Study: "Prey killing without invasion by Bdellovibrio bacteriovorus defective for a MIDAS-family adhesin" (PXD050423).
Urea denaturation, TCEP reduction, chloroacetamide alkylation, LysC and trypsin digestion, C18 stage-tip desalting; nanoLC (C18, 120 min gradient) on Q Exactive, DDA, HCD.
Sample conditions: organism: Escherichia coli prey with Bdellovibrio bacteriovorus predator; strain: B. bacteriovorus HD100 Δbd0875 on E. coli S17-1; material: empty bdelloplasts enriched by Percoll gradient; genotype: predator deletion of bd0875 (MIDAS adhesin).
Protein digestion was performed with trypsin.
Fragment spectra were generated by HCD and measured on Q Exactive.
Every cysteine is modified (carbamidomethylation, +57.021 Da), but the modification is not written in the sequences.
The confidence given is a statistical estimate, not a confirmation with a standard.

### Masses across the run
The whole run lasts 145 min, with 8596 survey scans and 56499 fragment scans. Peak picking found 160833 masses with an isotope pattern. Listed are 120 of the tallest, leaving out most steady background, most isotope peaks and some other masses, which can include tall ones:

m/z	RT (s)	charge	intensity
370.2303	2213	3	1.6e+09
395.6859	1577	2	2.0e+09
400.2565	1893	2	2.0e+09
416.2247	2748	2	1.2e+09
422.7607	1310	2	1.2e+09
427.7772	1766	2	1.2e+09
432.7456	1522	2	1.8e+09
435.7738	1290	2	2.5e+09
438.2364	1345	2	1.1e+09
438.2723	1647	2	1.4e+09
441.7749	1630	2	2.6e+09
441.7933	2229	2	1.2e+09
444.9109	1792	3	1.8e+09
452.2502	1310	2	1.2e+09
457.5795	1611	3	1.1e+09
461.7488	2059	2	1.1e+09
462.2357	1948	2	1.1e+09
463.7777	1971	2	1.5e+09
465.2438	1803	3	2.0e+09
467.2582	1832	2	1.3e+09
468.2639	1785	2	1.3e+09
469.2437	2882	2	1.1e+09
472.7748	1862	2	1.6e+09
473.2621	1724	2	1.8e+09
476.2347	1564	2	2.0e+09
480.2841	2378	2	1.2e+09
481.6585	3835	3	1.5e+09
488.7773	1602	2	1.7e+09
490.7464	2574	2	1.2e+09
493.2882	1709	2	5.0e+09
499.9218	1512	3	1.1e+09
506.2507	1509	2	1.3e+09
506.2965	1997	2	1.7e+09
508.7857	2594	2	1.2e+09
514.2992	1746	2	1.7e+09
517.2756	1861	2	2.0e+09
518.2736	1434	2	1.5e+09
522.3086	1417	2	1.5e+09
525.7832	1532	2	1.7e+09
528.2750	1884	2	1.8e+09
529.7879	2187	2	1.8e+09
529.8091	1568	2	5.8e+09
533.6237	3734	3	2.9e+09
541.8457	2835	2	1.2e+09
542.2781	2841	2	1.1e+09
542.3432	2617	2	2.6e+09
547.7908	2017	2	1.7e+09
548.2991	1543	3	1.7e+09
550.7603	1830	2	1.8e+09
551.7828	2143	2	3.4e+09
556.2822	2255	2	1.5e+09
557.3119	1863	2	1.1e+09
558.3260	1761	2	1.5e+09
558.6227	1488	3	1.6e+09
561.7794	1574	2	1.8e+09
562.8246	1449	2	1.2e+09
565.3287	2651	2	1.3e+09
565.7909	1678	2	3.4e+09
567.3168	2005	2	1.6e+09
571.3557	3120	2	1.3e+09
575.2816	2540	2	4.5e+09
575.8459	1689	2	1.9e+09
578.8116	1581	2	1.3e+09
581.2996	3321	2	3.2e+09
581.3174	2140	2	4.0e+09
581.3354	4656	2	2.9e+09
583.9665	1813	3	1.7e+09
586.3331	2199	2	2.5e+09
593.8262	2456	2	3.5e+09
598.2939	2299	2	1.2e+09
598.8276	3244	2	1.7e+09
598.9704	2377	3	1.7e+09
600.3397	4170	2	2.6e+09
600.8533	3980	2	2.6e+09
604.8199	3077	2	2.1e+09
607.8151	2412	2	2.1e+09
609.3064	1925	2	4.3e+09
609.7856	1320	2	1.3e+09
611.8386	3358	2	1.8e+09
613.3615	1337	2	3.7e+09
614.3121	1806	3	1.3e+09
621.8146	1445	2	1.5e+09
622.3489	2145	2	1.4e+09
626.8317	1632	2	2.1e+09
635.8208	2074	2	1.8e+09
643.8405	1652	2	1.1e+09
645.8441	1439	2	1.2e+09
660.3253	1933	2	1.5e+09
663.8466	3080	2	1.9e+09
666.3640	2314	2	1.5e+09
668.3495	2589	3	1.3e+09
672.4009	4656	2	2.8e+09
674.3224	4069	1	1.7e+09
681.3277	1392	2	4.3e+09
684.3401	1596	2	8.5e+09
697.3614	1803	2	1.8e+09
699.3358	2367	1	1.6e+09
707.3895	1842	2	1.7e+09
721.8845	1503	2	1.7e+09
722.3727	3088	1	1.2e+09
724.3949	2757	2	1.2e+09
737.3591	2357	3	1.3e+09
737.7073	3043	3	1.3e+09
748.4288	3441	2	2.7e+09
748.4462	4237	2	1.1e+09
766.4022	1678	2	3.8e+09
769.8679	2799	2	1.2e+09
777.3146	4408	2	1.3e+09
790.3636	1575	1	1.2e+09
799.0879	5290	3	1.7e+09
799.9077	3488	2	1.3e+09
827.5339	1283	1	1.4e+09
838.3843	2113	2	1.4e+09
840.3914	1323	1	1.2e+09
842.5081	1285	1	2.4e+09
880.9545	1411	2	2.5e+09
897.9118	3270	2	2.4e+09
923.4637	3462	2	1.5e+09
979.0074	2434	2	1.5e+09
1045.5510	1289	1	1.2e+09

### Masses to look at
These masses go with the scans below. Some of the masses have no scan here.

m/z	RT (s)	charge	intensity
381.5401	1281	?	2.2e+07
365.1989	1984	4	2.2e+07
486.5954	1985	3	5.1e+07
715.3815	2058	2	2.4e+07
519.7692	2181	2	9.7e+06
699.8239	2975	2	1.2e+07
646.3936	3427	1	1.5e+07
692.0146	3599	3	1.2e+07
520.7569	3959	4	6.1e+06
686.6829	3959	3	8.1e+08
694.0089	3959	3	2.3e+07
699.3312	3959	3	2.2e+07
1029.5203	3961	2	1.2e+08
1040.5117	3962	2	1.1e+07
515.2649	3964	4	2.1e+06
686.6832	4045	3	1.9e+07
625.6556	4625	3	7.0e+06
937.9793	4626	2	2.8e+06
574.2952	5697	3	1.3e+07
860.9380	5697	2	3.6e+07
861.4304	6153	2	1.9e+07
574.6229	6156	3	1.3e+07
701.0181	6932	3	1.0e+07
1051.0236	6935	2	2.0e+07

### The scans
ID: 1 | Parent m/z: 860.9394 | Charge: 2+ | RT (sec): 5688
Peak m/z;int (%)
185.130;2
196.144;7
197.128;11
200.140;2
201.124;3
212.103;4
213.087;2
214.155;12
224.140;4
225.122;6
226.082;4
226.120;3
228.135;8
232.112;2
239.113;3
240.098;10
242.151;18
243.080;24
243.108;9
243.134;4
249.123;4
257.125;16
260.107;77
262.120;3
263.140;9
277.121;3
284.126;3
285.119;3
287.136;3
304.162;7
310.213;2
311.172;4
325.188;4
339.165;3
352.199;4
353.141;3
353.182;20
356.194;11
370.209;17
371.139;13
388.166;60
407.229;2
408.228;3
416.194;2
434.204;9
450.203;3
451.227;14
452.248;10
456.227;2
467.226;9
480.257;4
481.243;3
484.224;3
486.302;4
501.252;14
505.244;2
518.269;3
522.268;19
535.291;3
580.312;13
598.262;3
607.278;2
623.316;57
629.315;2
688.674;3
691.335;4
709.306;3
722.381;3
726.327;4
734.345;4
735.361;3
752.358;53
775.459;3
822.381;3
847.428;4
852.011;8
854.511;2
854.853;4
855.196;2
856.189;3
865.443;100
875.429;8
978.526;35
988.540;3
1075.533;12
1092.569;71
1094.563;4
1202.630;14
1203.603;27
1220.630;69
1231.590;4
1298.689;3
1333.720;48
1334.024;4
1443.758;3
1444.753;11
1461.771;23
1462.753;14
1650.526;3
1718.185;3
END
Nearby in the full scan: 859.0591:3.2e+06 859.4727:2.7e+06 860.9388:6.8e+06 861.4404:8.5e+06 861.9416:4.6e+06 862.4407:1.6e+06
Top candidate: MQQLQNIIETAFER (confidence 0.99)
What each peak is: internal NI-CO at 200.140, internal QL-CO at 214.155, internal IE-H2O at 225.122, internal NI at 228.135, a(2) at 232.112, internal QL at 242.151, b(2)-NH3 at 243.080, internal QN at 243.108, internal IE at 243.134, internal FE-CO at 249.123, internal QQ at 257.125, b(2) at 260.107, internal FE at 277.121, y(2)-NH3 at 287.136, y(2) at 304.162, internal LQN at 356.194, internal QQL at 370.209, b(3)-NH3 at 371.139, b(3) at 388.166, y(3)-NH3 at 434.204, y(3) at 451.227, b(4)-NH3 at 484.224, b(4) at 501.252, y(4)-NH3 at 505.244, y(4) at 522.268, y(5) at 623.316, y(12)-H2O 2+ at 722.381, b(6)-NH3 at 726.327, y(6)-H2O at 734.345, y(6) at 752.358, y(7)-H2O at 847.428, y(7) at 865.443, y(8) at 978.526, y(9) at 1092.569, y(10)-NH3 at 1203.603, y(10) at 1220.630, y(11) at 1333.720, y(12)-H2O at 1443.758, y(12)-NH3 at 1444.753, y(12) at 1461.771

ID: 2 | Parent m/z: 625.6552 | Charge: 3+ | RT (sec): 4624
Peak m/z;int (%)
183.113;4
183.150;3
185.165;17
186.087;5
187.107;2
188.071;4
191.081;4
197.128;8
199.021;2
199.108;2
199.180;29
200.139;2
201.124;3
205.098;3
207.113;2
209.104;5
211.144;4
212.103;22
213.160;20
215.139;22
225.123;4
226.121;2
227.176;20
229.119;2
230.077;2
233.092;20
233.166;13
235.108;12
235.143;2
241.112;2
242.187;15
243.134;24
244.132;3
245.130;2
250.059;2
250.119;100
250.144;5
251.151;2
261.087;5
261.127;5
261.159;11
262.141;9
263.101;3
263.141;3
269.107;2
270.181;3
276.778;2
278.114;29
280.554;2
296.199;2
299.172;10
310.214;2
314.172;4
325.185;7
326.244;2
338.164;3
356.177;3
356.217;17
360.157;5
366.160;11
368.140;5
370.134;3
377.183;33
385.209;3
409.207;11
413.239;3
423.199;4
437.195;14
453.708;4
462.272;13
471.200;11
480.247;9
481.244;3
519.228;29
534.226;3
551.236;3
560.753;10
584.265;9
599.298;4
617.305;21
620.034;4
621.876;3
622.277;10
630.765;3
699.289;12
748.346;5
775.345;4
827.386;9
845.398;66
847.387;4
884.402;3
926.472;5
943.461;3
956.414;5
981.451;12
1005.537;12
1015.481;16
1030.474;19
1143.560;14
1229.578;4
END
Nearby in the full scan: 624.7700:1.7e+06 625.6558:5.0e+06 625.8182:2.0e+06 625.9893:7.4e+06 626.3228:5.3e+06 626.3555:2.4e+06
Top candidate: NYVLLELGQPMHAFDK (confidence 0.99)
What each peak is: y(2)-H2O at 244.132, a(2) at 250.119, b(2)-NH3 at 261.087, y(2) at 262.141, b(2) at 278.114, internal LGQ at 299.172, internal VLL at 326.244, internal LLE at 356.217, b(3)-NH3 at 360.157, y(6)-NH3 2+ at 366.160, b(3) at 377.183, y(3) at 409.207, internal LELG at 413.239, y(7) 2+ at 423.199, internal PMHA at 437.195, internal HAFD at 471.200, y(4) at 480.247, internal PMHAF at 584.265, y(5)-H2O at 599.298, y(5) at 617.305, internal PMHAFD at 699.289, y(6) at 748.346, y(7)-H2O at 827.386, y(7) at 845.398, y(9) at 1030.474, y(10) at 1143.560

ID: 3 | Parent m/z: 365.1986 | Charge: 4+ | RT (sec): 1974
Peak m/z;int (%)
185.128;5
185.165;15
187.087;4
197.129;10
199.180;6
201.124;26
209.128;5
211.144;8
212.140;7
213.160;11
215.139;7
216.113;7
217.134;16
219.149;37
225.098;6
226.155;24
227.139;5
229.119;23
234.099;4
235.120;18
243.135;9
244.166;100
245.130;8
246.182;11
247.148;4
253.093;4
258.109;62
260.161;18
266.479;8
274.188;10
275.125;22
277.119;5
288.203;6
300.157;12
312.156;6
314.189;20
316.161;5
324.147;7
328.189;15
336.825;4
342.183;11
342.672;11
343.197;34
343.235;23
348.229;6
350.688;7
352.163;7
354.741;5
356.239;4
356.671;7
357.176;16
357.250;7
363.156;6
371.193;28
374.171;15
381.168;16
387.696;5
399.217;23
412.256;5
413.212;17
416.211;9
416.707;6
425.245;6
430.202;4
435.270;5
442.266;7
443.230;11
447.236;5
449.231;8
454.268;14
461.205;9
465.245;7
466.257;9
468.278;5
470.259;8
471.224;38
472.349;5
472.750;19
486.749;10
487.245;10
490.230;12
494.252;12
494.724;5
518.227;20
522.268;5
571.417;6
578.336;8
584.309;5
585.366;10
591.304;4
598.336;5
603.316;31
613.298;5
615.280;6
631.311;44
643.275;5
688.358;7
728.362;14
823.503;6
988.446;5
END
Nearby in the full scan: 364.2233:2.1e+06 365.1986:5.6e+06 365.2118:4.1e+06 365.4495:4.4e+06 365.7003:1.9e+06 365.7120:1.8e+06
Top candidate: LGWHHPPFEIPK (confidence 0.99)
What each peak is: y(2)-H2O at 226.155, y(2)-NH3 at 227.139, y(2) at 244.166, b(5) 2+ at 316.161, y(3) at 357.250, b(7) 2+ at 413.212, a(4) at 466.257, y(4)-H2O at 468.278, b(8) 2+ at 486.749, b(4) at 494.252, a(5) at 603.316, b(5)-H2O at 613.298, b(5) at 631.311, b(6) at 728.362
Apparently also in the isolation window: VGLDHVLLVK (3+), giving y(2) at 246.182, y(4) at 472.349, b(5) at 522.268, y(5) at 571.417, y(7) at 823.503

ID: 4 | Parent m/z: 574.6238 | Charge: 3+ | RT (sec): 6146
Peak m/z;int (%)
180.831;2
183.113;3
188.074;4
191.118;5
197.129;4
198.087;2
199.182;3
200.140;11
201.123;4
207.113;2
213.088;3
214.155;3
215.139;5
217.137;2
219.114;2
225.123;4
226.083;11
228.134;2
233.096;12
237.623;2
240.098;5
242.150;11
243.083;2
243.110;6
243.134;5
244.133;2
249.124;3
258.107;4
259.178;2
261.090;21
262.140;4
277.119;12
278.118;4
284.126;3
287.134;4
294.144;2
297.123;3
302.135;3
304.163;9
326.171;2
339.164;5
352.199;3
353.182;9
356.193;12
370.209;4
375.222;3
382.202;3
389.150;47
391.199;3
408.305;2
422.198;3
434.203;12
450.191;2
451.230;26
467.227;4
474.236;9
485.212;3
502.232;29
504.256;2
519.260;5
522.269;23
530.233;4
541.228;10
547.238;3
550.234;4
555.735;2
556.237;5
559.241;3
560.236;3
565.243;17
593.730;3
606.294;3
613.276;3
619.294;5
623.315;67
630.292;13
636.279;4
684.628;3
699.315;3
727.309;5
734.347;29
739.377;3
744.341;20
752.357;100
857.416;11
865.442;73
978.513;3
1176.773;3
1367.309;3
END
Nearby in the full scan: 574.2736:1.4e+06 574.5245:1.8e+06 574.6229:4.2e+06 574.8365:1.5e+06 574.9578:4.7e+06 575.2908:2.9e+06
Relative to scan 1, this peptide measures about 0.99 Da heavier. The peaks in common include that scan's y(2), y(3), y(4), y(5), y(6) and y(7). Shifted by that mass: scan 1's b(2) to 261.090, b(3) to 389.150, b(4) to 502.232.
Top candidate: MQ[+0.9840]QLQNIIETAFER (confidence 0.95)
What each peak is: internal AF-CO at 191.118, internal NI-CO at 200.140, internal QL-CO at 214.155, internal IE-CO at 215.139, internal AF at 219.114, internal IE-H2O at 225.123, internal NI at 228.134, a(2) at 233.096, internal QL at 242.150, internal QN at 243.110, internal IE at 243.134, internal FE-CO at 249.124, internal Q[+0.9840]Q at 258.107, b(2) at 261.090, internal FE at 277.119, internal ETA-H2O at 284.126, y(2)-NH3 at 287.134, internal ETA at 302.135, y(2) at 304.163, internal LQN at 356.193, internal QLQ at 370.209, b(3) at 389.150, y(3)-NH3 at 434.203, y(3) at 451.230, a(4) at 474.236, b(4) at 502.232, y(4)-H2O at 504.256, y(4) at 522.269, y(5)-NH3 at 606.294, y(5) at 623.315, b(5) at 630.292, b(6)-NH3 at 727.309, y(6)-H2O at 734.347, b(6) at 744.341, y(6) at 752.357, b(7) at 857.416, y(7) at 865.442

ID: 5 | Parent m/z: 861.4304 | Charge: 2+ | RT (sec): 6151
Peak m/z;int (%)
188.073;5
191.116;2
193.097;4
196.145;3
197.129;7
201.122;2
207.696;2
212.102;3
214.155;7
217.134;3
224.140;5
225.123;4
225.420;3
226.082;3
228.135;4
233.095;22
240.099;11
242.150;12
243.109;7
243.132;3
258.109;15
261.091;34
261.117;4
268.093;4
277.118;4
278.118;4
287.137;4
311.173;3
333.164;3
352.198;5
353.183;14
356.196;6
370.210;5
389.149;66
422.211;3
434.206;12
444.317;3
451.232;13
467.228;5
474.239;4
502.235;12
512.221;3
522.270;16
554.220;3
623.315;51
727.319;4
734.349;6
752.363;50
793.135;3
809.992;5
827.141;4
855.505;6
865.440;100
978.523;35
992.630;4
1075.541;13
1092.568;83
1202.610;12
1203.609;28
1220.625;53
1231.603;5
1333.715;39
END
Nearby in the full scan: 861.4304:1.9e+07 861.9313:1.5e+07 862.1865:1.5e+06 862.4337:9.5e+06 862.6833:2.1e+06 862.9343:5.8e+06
The same neutral mass as scan 4, at another charge and at about the same time. The peaks in common include scan 4's b(2), b(3), b(4), y(3), y(4), y(5), y(6) and y(7).
Top candidate: MQ[+0.9840]QLQNIIETAFER (confidence 0.99)
What each peak is: internal QL-CO at 214.155, internal IE-H2O at 225.123, internal NI at 228.135, a(2) at 233.095, internal QL at 242.150, internal QN at 243.109, internal IE at 243.132, internal Q[+0.9840]Q at 258.109, b(2) at 261.091, internal FE at 277.118, y(2)-NH3 at 287.137, internal LQN at 356.196, internal QLQ at 370.210, b(3) at 389.149, y(3)-NH3 at 434.206, y(3) at 451.232, a(4) at 474.239, b(4) at 502.235, y(4) at 522.270, y(5) at 623.315, b(6)-NH3 at 727.319, y(6)-H2O at 734.349, y(6) at 752.363, y(7) at 865.440, y(8) at 978.523, y(9)-NH3 at 1075.541, y(9) at 1092.568, y(10)-H2O at 1202.610, y(10)-NH3 at 1203.609, y(10) at 1220.625, y(11) at 1333.715

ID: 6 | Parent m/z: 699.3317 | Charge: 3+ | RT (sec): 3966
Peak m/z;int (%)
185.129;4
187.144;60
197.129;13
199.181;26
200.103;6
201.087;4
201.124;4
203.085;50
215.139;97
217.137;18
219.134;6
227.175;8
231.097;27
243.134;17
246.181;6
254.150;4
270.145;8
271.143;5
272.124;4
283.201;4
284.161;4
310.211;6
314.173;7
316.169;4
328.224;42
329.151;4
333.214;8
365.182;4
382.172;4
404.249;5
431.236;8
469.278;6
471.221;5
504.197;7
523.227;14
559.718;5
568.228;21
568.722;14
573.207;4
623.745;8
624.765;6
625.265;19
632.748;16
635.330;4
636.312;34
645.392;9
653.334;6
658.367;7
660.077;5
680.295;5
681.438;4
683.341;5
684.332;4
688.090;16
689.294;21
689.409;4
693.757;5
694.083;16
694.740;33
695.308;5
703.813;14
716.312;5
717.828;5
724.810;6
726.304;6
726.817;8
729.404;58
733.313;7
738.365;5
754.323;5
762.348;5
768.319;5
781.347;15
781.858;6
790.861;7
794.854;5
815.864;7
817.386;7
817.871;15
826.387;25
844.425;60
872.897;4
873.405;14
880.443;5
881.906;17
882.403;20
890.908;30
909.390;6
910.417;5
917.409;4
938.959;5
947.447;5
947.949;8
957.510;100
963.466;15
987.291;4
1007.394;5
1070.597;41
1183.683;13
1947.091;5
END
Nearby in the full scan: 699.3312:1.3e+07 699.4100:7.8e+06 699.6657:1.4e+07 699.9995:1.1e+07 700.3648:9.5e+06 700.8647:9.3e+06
Top candidate: AMIEAGAAAVHFEDQLASVK + a calcium ion in place of two protons (+37.947 Da) (site open) (confidence 0.40) or another sequence or form (confidence 0.60)
What each peak is: b(2) at 203.085, y(2) at 246.181, b(3) at 316.169, y(3) at 333.214, y(4) at 404.249, y(6) at 645.392, y(13)-H2O 2+ at 717.828, b(14) 2+ at 726.304, y(14) 2+ at 762.348, y(15)-H2O 2+ at 781.858, y(15) 2+ at 790.861, y(16)-H2O 2+ at 817.386, y(16)-NH3 2+ at 817.871, y(16) 2+ at 826.387, y(17)-H2O 2+ at 881.906, b(17) 2+ at 882.403, y(17) 2+ at 890.908, y(8)-H2O at 909.390, b(18)-NH3 2+ at 917.409, y(18)-NH3 2+ at 938.959, y(18) 2+ at 947.447, y(18) 2+ iso1 at 947.949

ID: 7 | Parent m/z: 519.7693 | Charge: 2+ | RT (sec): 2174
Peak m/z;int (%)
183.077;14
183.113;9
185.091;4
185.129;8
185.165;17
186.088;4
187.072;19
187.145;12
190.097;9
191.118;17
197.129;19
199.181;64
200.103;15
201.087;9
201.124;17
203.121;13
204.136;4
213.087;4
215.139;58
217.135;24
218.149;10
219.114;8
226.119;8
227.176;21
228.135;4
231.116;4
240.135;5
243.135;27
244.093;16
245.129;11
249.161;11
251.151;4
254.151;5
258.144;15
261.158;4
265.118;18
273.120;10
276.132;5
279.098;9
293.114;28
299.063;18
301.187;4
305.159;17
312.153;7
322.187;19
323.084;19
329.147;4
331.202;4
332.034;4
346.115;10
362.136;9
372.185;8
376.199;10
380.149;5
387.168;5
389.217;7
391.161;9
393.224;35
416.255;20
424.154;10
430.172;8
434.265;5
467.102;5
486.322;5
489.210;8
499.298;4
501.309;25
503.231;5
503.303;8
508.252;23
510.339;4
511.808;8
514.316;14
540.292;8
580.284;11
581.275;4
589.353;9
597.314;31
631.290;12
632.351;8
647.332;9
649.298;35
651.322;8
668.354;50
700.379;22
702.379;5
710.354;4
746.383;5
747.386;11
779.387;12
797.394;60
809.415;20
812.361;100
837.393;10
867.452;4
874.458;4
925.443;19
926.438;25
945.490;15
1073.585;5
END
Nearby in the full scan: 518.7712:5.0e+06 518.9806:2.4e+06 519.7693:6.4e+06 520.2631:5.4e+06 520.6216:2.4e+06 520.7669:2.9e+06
Top candidate: LLYEMVDR (confidence 0.95)
What each peak is: a(2) at 199.181, b(2) at 227.176, y(2)-NH3 at 273.120, y(3)-NH3 at 372.185, y(3) at 389.217, y(4)-NH3 at 503.231, y(5)-H2O at 631.290, y(5) at 649.298, y(6) at 812.361, y(7) at 925.443

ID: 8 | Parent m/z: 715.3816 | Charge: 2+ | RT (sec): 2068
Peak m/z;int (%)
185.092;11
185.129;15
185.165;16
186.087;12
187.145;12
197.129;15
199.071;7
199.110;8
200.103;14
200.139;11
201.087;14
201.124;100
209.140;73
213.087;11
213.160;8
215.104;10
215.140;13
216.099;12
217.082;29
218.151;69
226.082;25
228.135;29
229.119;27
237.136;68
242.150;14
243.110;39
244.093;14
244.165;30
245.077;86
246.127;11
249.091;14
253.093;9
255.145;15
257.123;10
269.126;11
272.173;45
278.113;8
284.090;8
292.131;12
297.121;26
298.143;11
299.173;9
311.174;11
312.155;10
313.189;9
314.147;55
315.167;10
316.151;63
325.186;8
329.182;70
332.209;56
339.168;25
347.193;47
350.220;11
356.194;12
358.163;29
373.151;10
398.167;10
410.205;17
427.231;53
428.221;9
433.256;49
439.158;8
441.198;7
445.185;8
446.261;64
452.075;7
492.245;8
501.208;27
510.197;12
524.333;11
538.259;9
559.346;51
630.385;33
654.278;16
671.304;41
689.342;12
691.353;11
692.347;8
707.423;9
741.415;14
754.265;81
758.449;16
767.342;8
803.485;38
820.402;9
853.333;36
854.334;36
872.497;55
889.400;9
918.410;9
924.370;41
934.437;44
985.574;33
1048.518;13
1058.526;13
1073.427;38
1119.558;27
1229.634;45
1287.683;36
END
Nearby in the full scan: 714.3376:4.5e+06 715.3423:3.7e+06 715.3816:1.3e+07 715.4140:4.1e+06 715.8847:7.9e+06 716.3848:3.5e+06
Top candidate: TVDELNQALVEAK (confidence 0.99)
What each peak is: y(2)-H2O at 200.139, b(2) at 201.124, y(2) at 218.151, b(3)-H2O at 298.143, internal QAL at 313.189, internal NQA at 314.147, b(3) at 316.151, y(3)-H2O at 329.182, y(3) at 347.193, internal LNQ at 356.194, internal DEL at 358.163, internal LNQA at 427.231, b(4) at 445.185, y(4) at 446.261, y(5) at 559.346, y(6) at 630.385, y(7)-NH3 at 741.415, y(7) at 758.449, y(8) at 872.497, y(9) at 985.574, y(11) at 1229.634
Apparently also in the isolation window: HDGEAEDVAVALNEQYQPR (3+), giving b(2) at 253.093, y(2) at 272.173, b(4) at 439.158, b(5) at 510.197, y(5) at 691.353, b(7) at 754.265, y(6) at 820.402, b(8) at 853.333, b(9) at 924.370, y(7) at 934.437

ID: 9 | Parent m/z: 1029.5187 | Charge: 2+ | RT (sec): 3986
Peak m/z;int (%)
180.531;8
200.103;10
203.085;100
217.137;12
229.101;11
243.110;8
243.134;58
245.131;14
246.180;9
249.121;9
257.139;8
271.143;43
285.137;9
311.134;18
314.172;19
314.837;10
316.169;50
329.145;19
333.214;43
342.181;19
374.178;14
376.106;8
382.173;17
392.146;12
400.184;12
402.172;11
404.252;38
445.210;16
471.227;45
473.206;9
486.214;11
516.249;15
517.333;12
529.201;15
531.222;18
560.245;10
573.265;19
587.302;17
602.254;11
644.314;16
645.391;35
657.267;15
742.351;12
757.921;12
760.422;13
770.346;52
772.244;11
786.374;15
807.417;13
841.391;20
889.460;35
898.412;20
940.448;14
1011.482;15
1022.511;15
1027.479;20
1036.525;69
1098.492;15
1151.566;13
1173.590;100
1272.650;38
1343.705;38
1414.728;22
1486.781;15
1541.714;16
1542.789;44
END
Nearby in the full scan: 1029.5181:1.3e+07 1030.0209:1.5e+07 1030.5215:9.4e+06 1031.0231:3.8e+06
Top candidate: AMIEAGAAAVHFEDQLASVK (confidence 0.99)
What each peak is: internal AGA at 200.103, b(2) at 203.085, internal MI-CO at 217.137, internal IE at 243.134, internal MI at 245.131, y(2) at 246.180, internal HF-CO at 257.139, internal HF at 285.137, internal IEA at 314.172, b(3) at 316.169, internal EAGA at 329.145, y(3) at 333.214, internal FED at 392.146, y(4) at 404.252, b(4) at 445.210, b(5) at 516.249, y(5) at 517.333, internal HFED at 529.201, b(6) at 573.265, y(10) 2+ at 587.302, b(7) at 644.314, y(6) at 645.391, y(7) at 760.422, b(9) at 786.374, y(16) 2+ at 807.417, y(8) at 889.460, b(18)-NH3 2+ at 898.412, b(11) at 1022.511, y(9) at 1036.525, b(12)-H2O at 1151.566, y(10) at 1173.590, y(11) at 1272.650, y(12) at 1343.705, y(13) at 1414.728, b(15) at 1541.714, y(15) at 1542.789

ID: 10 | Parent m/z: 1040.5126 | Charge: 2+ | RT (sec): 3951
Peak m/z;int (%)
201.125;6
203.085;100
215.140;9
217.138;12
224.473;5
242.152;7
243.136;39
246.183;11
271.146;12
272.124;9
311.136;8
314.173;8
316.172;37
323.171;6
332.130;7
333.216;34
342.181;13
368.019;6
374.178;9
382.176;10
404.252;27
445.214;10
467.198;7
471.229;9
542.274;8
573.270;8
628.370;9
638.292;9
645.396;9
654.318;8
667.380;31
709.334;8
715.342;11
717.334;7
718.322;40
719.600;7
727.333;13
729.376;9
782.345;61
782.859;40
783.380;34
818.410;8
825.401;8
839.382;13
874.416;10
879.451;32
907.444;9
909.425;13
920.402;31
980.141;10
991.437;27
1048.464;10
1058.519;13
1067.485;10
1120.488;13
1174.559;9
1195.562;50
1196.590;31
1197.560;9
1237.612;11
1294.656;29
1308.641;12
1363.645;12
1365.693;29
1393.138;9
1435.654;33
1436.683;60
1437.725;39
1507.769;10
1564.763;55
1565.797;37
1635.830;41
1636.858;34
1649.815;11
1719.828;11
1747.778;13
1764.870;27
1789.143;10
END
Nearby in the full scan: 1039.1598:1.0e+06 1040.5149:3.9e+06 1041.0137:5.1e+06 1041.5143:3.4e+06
Against scan 9, the neutral mass is about 21.99 Da heavier. The peaks in common include that scan's b(2), b(3), b(4), b(6), y(2), y(3), y(4) and y(6). Shifted by that mass: scan 9's y(9) to 1058.519, y(10) to 1195.562, y(11) to 1294.656, y(12) to 1365.693, y(15) to 1564.763.
Top candidate: AMIEAGAAAVHFEDQLASVK with a sodium ion in place of a proton (+21.982 Da) (unlocalised) (confidence 0.90)
What each peak is: b(2) at 203.085, internal IE-CO at 215.140, internal QL at 242.152, internal IE at 243.136, y(2) at 246.183, internal IEA at 314.173, b(3) at 316.172, y(3) at 333.216, internal MIE at 374.178, y(4) at 404.252, b(4) at 445.214, b(6) at 573.270, y(6)-NH3 at 628.370, y(6) at 645.396, b(8) at 715.342, b(14) 2+ at 718.322, b(15) 2+ at 782.345, y(16) 2+ at 818.410, b(17) 2+ at 874.416, b(18)-NH3 2+ at 909.425, y(9) at 1058.519, y(10) at 1195.562, y(11) at 1294.656, y(12) at 1365.693, b(14) at 1435.654, y(14) at 1507.769, y(15) at 1564.763, y(16) at 1635.830, a(17) at 1719.828, b(17) at 1747.778, y(17) at 1764.870

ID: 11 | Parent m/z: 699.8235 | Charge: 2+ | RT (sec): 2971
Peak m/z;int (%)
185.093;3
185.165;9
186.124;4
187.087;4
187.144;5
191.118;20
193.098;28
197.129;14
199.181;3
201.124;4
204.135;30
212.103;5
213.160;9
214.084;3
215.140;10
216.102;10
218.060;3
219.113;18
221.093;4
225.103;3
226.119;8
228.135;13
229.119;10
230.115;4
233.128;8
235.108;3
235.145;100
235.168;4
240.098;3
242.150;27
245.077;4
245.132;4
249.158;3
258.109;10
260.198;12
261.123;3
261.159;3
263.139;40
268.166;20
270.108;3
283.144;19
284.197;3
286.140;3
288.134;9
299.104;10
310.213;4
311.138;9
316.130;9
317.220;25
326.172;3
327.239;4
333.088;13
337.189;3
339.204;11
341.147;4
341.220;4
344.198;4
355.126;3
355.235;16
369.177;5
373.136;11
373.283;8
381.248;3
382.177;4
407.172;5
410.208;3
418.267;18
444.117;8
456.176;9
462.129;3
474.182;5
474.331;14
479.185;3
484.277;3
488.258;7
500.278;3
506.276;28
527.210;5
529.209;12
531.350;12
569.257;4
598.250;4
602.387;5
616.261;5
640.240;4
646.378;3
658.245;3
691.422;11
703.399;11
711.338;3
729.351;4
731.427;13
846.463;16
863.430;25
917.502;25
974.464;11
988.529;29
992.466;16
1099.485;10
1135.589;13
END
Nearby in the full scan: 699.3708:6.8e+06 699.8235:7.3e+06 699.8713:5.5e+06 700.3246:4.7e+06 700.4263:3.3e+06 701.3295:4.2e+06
Top candidate: GYWECGDLTLGK (confidence 0.99)
What each peak is: y(2)-H2O at 186.124, a(2) at 193.098, y(2) at 204.135, b(2) at 221.093, y(3) at 317.220, b(3) at 407.172, y(4) at 418.267, y(5) at 531.350, y(6) at 646.378, y(7) at 703.399, y(8) at 863.430, y(9)-H2O at 974.464, y(9) at 992.466

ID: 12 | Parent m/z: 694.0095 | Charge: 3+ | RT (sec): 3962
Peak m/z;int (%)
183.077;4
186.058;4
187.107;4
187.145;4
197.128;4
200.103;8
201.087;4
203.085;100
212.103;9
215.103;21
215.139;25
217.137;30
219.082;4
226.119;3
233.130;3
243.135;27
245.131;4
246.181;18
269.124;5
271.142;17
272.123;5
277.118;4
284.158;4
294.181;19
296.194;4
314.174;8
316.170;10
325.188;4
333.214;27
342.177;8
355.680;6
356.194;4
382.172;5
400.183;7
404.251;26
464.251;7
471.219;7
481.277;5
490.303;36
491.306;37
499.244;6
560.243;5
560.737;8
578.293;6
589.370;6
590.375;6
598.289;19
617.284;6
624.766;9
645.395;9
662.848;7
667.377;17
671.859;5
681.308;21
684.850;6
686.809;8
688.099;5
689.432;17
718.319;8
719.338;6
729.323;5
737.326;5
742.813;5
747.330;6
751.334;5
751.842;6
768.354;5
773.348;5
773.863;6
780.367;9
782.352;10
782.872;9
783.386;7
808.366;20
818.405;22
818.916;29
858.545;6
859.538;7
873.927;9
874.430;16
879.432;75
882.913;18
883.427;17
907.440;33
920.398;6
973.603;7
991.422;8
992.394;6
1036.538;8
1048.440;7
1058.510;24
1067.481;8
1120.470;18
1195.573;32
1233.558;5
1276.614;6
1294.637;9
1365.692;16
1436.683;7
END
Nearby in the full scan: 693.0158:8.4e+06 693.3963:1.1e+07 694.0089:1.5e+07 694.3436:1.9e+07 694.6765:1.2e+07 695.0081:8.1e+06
Same neutral mass as scan 10, at another charge and at about the same time. Recurring here: scan 10's y(3), y(4), y(6), y(9), y(10), y(11), y(12) and y(16) 2+.
Top candidate: AMIEAGAAAVHFEDQLASVK with a sodium ion in place of a proton (+21.982 Da); the site is not settled (confidence 0.90)
What each peak is: internal AGA at 200.103, b(2) at 203.085, y(2) at 246.181, internal AGAA at 271.142, b(3) at 316.170, y(3) at 333.214, y(4) at 404.251, y(10) 2+ at 598.289, y(6) at 645.395, b(14) 2+ at 718.319, b(15)-H2O 2+ at 773.348, b(15) 2+ at 782.352, y(16) 2+ at 818.405, y(17)-H2O 2+ at 873.927, y(17)-H2O 2+ iso1 at 874.430, y(9) at 1058.510, y(10) at 1195.573, y(11) at 1294.637, y(12) at 1365.692

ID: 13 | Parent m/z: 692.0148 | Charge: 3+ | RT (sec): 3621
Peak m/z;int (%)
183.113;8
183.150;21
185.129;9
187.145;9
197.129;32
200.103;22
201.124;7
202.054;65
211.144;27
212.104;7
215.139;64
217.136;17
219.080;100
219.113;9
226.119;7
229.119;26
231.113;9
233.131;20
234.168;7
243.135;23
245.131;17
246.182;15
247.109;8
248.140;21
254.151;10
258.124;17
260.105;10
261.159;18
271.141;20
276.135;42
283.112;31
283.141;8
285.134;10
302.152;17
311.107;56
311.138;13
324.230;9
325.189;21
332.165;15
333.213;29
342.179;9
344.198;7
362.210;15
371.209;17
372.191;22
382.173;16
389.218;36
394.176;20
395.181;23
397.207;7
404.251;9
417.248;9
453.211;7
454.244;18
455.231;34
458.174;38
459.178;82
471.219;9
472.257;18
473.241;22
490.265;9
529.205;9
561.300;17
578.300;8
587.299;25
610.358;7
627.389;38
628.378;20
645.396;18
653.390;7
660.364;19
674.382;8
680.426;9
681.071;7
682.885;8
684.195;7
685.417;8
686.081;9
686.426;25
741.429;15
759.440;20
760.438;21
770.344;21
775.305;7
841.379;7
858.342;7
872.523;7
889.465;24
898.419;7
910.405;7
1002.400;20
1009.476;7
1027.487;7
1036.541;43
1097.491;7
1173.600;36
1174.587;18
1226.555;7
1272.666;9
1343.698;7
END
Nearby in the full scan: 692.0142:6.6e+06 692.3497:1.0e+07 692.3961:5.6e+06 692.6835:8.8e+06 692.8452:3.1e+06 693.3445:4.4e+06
Top candidate: SMIEAGAAAVHFEDQLASVK (confidence 0.65) or AM[+15.9949]IEAGAAAVHFEDQLASVK (confidence 0.20)
More than one peptide fits the precursor and some of the fragments.
What each peak is, taking the likeliest candidate: internal AGA at 200.103, b(2) at 219.080, y(2) at 246.182, internal AGAA at 271.141, b(3) at 332.165, y(3) at 333.213, y(4) at 404.251, internal HFED at 529.205, y(10)-H2O 2+ at 578.300, y(10) 2+ at 587.299, y(6)-H2O at 627.389, y(6) at 645.396, b(15)-H2O 2+ at 770.344, y(8) at 889.465, y(9) at 1036.541, y(10) at 1173.600, y(11) at 1272.666, y(12) at 1343.698

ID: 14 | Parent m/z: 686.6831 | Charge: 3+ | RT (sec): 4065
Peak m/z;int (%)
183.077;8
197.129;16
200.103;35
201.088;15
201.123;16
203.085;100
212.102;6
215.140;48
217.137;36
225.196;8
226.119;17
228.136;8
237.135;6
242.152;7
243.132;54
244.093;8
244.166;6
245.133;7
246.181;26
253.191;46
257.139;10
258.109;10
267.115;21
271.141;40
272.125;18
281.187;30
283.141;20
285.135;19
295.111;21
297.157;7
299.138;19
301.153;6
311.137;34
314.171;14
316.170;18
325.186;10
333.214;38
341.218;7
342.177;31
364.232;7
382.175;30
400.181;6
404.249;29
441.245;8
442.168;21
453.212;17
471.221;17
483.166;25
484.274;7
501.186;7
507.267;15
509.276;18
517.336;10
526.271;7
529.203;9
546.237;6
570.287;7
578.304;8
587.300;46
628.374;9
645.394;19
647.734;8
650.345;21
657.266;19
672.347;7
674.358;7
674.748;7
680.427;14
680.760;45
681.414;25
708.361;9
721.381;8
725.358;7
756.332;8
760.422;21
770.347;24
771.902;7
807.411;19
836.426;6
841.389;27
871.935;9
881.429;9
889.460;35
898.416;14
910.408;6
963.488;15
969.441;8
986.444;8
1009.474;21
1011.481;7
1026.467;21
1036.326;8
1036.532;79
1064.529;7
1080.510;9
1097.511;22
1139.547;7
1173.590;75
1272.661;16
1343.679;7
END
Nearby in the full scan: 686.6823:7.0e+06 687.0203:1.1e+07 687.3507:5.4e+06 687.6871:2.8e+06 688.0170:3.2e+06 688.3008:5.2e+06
The same neutral mass as scan 9, in a different charge state. The peaks in common include scan 9's y(7), y(8), y(9), y(10), y(10) 2+, y(11), y(12) and y(16) 2+.
Top candidate: AMIEAGAAAVHFEDQLASVK (confidence 0.99)
What each peak is: internal AGA at 200.103, b(2) at 203.085, internal AAV at 242.152, y(2) at 246.181, internal EAG at 258.109, internal AGAA at 271.141, internal IEA at 314.171, b(3) at 316.170, y(3) at 333.214, y(4) at 404.249, y(5) at 517.336, internal HFED at 529.203, y(10) 2+ at 587.300, y(6)-NH3 at 628.374, y(6) at 645.394, y(12) 2+ at 672.347, y(7) at 760.422, y(15) 2+ at 771.902, y(16) 2+ at 807.411, y(17) 2+ at 871.935, y(8) at 889.460, b(18)-NH3 2+ at 898.416, y(9) at 1036.532, y(10) at 1173.590, y(11) at 1272.661, y(12) at 1343.679

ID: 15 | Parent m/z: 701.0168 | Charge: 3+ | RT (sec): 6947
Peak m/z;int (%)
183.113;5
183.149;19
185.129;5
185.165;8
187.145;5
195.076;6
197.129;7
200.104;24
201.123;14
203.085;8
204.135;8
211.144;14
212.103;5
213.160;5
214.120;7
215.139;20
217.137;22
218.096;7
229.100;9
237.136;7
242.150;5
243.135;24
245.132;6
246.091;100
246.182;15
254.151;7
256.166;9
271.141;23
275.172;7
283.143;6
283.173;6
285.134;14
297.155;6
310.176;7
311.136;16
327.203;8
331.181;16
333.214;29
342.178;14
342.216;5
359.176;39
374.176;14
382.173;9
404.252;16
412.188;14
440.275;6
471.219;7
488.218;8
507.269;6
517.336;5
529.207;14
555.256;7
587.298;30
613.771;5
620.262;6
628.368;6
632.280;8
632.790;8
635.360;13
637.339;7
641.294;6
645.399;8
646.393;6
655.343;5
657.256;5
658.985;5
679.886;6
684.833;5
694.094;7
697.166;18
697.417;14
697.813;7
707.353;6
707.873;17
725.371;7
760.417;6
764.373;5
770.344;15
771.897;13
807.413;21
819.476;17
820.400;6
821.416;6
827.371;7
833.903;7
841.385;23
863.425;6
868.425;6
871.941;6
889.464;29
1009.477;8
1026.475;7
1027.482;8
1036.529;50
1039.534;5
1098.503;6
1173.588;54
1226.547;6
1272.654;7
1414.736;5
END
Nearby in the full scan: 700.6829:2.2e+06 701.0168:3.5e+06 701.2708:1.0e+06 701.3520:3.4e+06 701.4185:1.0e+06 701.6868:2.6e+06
Relative to scan 14, the neutral mass is about 43.00 Da heavier. Recurring here: that scan's y(8), y(9), y(10), y(10) 2+, y(11), y(15) 2+, y(16) 2+ and y(17) 2+. Moved by the same mass: that scan's b(2) to 246.091, b(3) to 359.176.
Top candidate: [+43.0058]-AMIEAGAAAVHFEDQLASVK (confidence 0.90)
What each peak is: internal LA at 185.129, internal AGA at 200.104, internal AAA at 214.120, internal IE-CO at 215.139, internal MI-CO at 217.137, a(2) at 218.096, internal VH at 237.136, internal QL at 242.150, internal IE at 243.135, internal MI at 245.132, b(2) at 246.091, y(2) at 246.182, internal AGAA at 271.141, internal HF at 285.134, a(3) at 331.181, y(3) at 333.214, b(3) at 359.176, internal MIE at 374.176, y(4) at 404.252, b(4) at 488.218, y(5) at 517.336, internal HFED at 529.207, y(10) 2+ at 587.298, y(6)-NH3 at 628.368, y(6) at 645.399, y(13) 2+ at 707.873, y(7) at 760.417, y(15) 2+ at 771.897, y(16) 2+ at 807.413, y(17)-NH3 2+ at 863.425, y(17) 2+ at 871.941, y(8) at 889.464, y(9) at 1036.529, y(10) at 1173.588, y(11) at 1272.654, y(13) at 1414.736

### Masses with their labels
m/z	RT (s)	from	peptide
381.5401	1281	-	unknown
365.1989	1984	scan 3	LGWHHPPFEIPK
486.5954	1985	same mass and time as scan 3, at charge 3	LGWHHPPFEIPK
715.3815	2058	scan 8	TVDELNQALVEAK
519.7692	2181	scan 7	LLYEMVDR
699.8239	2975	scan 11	GYWECGDLTLGK
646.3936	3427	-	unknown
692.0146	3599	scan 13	SMIEAGAAAVHFEDQLASVK (uncertain)
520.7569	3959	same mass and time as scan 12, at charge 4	AMIEAGAAAVHFEDQLASVK and a sodium ion in place of a proton (+21.982 Da), position not fixed by the fragments
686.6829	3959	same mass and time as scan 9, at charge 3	AMIEAGAAAVHFEDQLASVK
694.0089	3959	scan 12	AMIEAGAAAVHFEDQLASVK with a sodium ion in place of a proton (+21.982 Da) (unlocalised)
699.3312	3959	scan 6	AMIEAGAAAVHFEDQLASVK plus a calcium ion in place of two protons (+37.947 Da), site not determined (only a guess)
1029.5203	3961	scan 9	AMIEAGAAAVHFEDQLASVK
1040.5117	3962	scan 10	AMIEAGAAAVHFEDQLASVK with a sodium ion in place of a proton (+21.982 Da) (unlocalised)
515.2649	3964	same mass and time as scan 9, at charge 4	AMIEAGAAAVHFEDQLASVK
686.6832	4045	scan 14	AMIEAGAAAVHFEDQLASVK
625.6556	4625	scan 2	NYVLLELGQPMHAFDK
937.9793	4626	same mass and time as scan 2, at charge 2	NYVLLELGQPMHAFDK
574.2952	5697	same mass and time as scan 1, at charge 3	MQQLQNIIETAFER
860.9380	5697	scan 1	MQQLQNIIETAFER
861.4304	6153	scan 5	MQ[+0.9840]QLQNIIETAFER
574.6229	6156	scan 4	MQ[+0.9840]QLQNIIETAFER
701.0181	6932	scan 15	[+43.0058]-AMIEAGAAAVHFEDQLASVK
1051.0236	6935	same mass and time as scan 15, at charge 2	[+43.0058]-AMIEAGAAAVHFEDQLASVK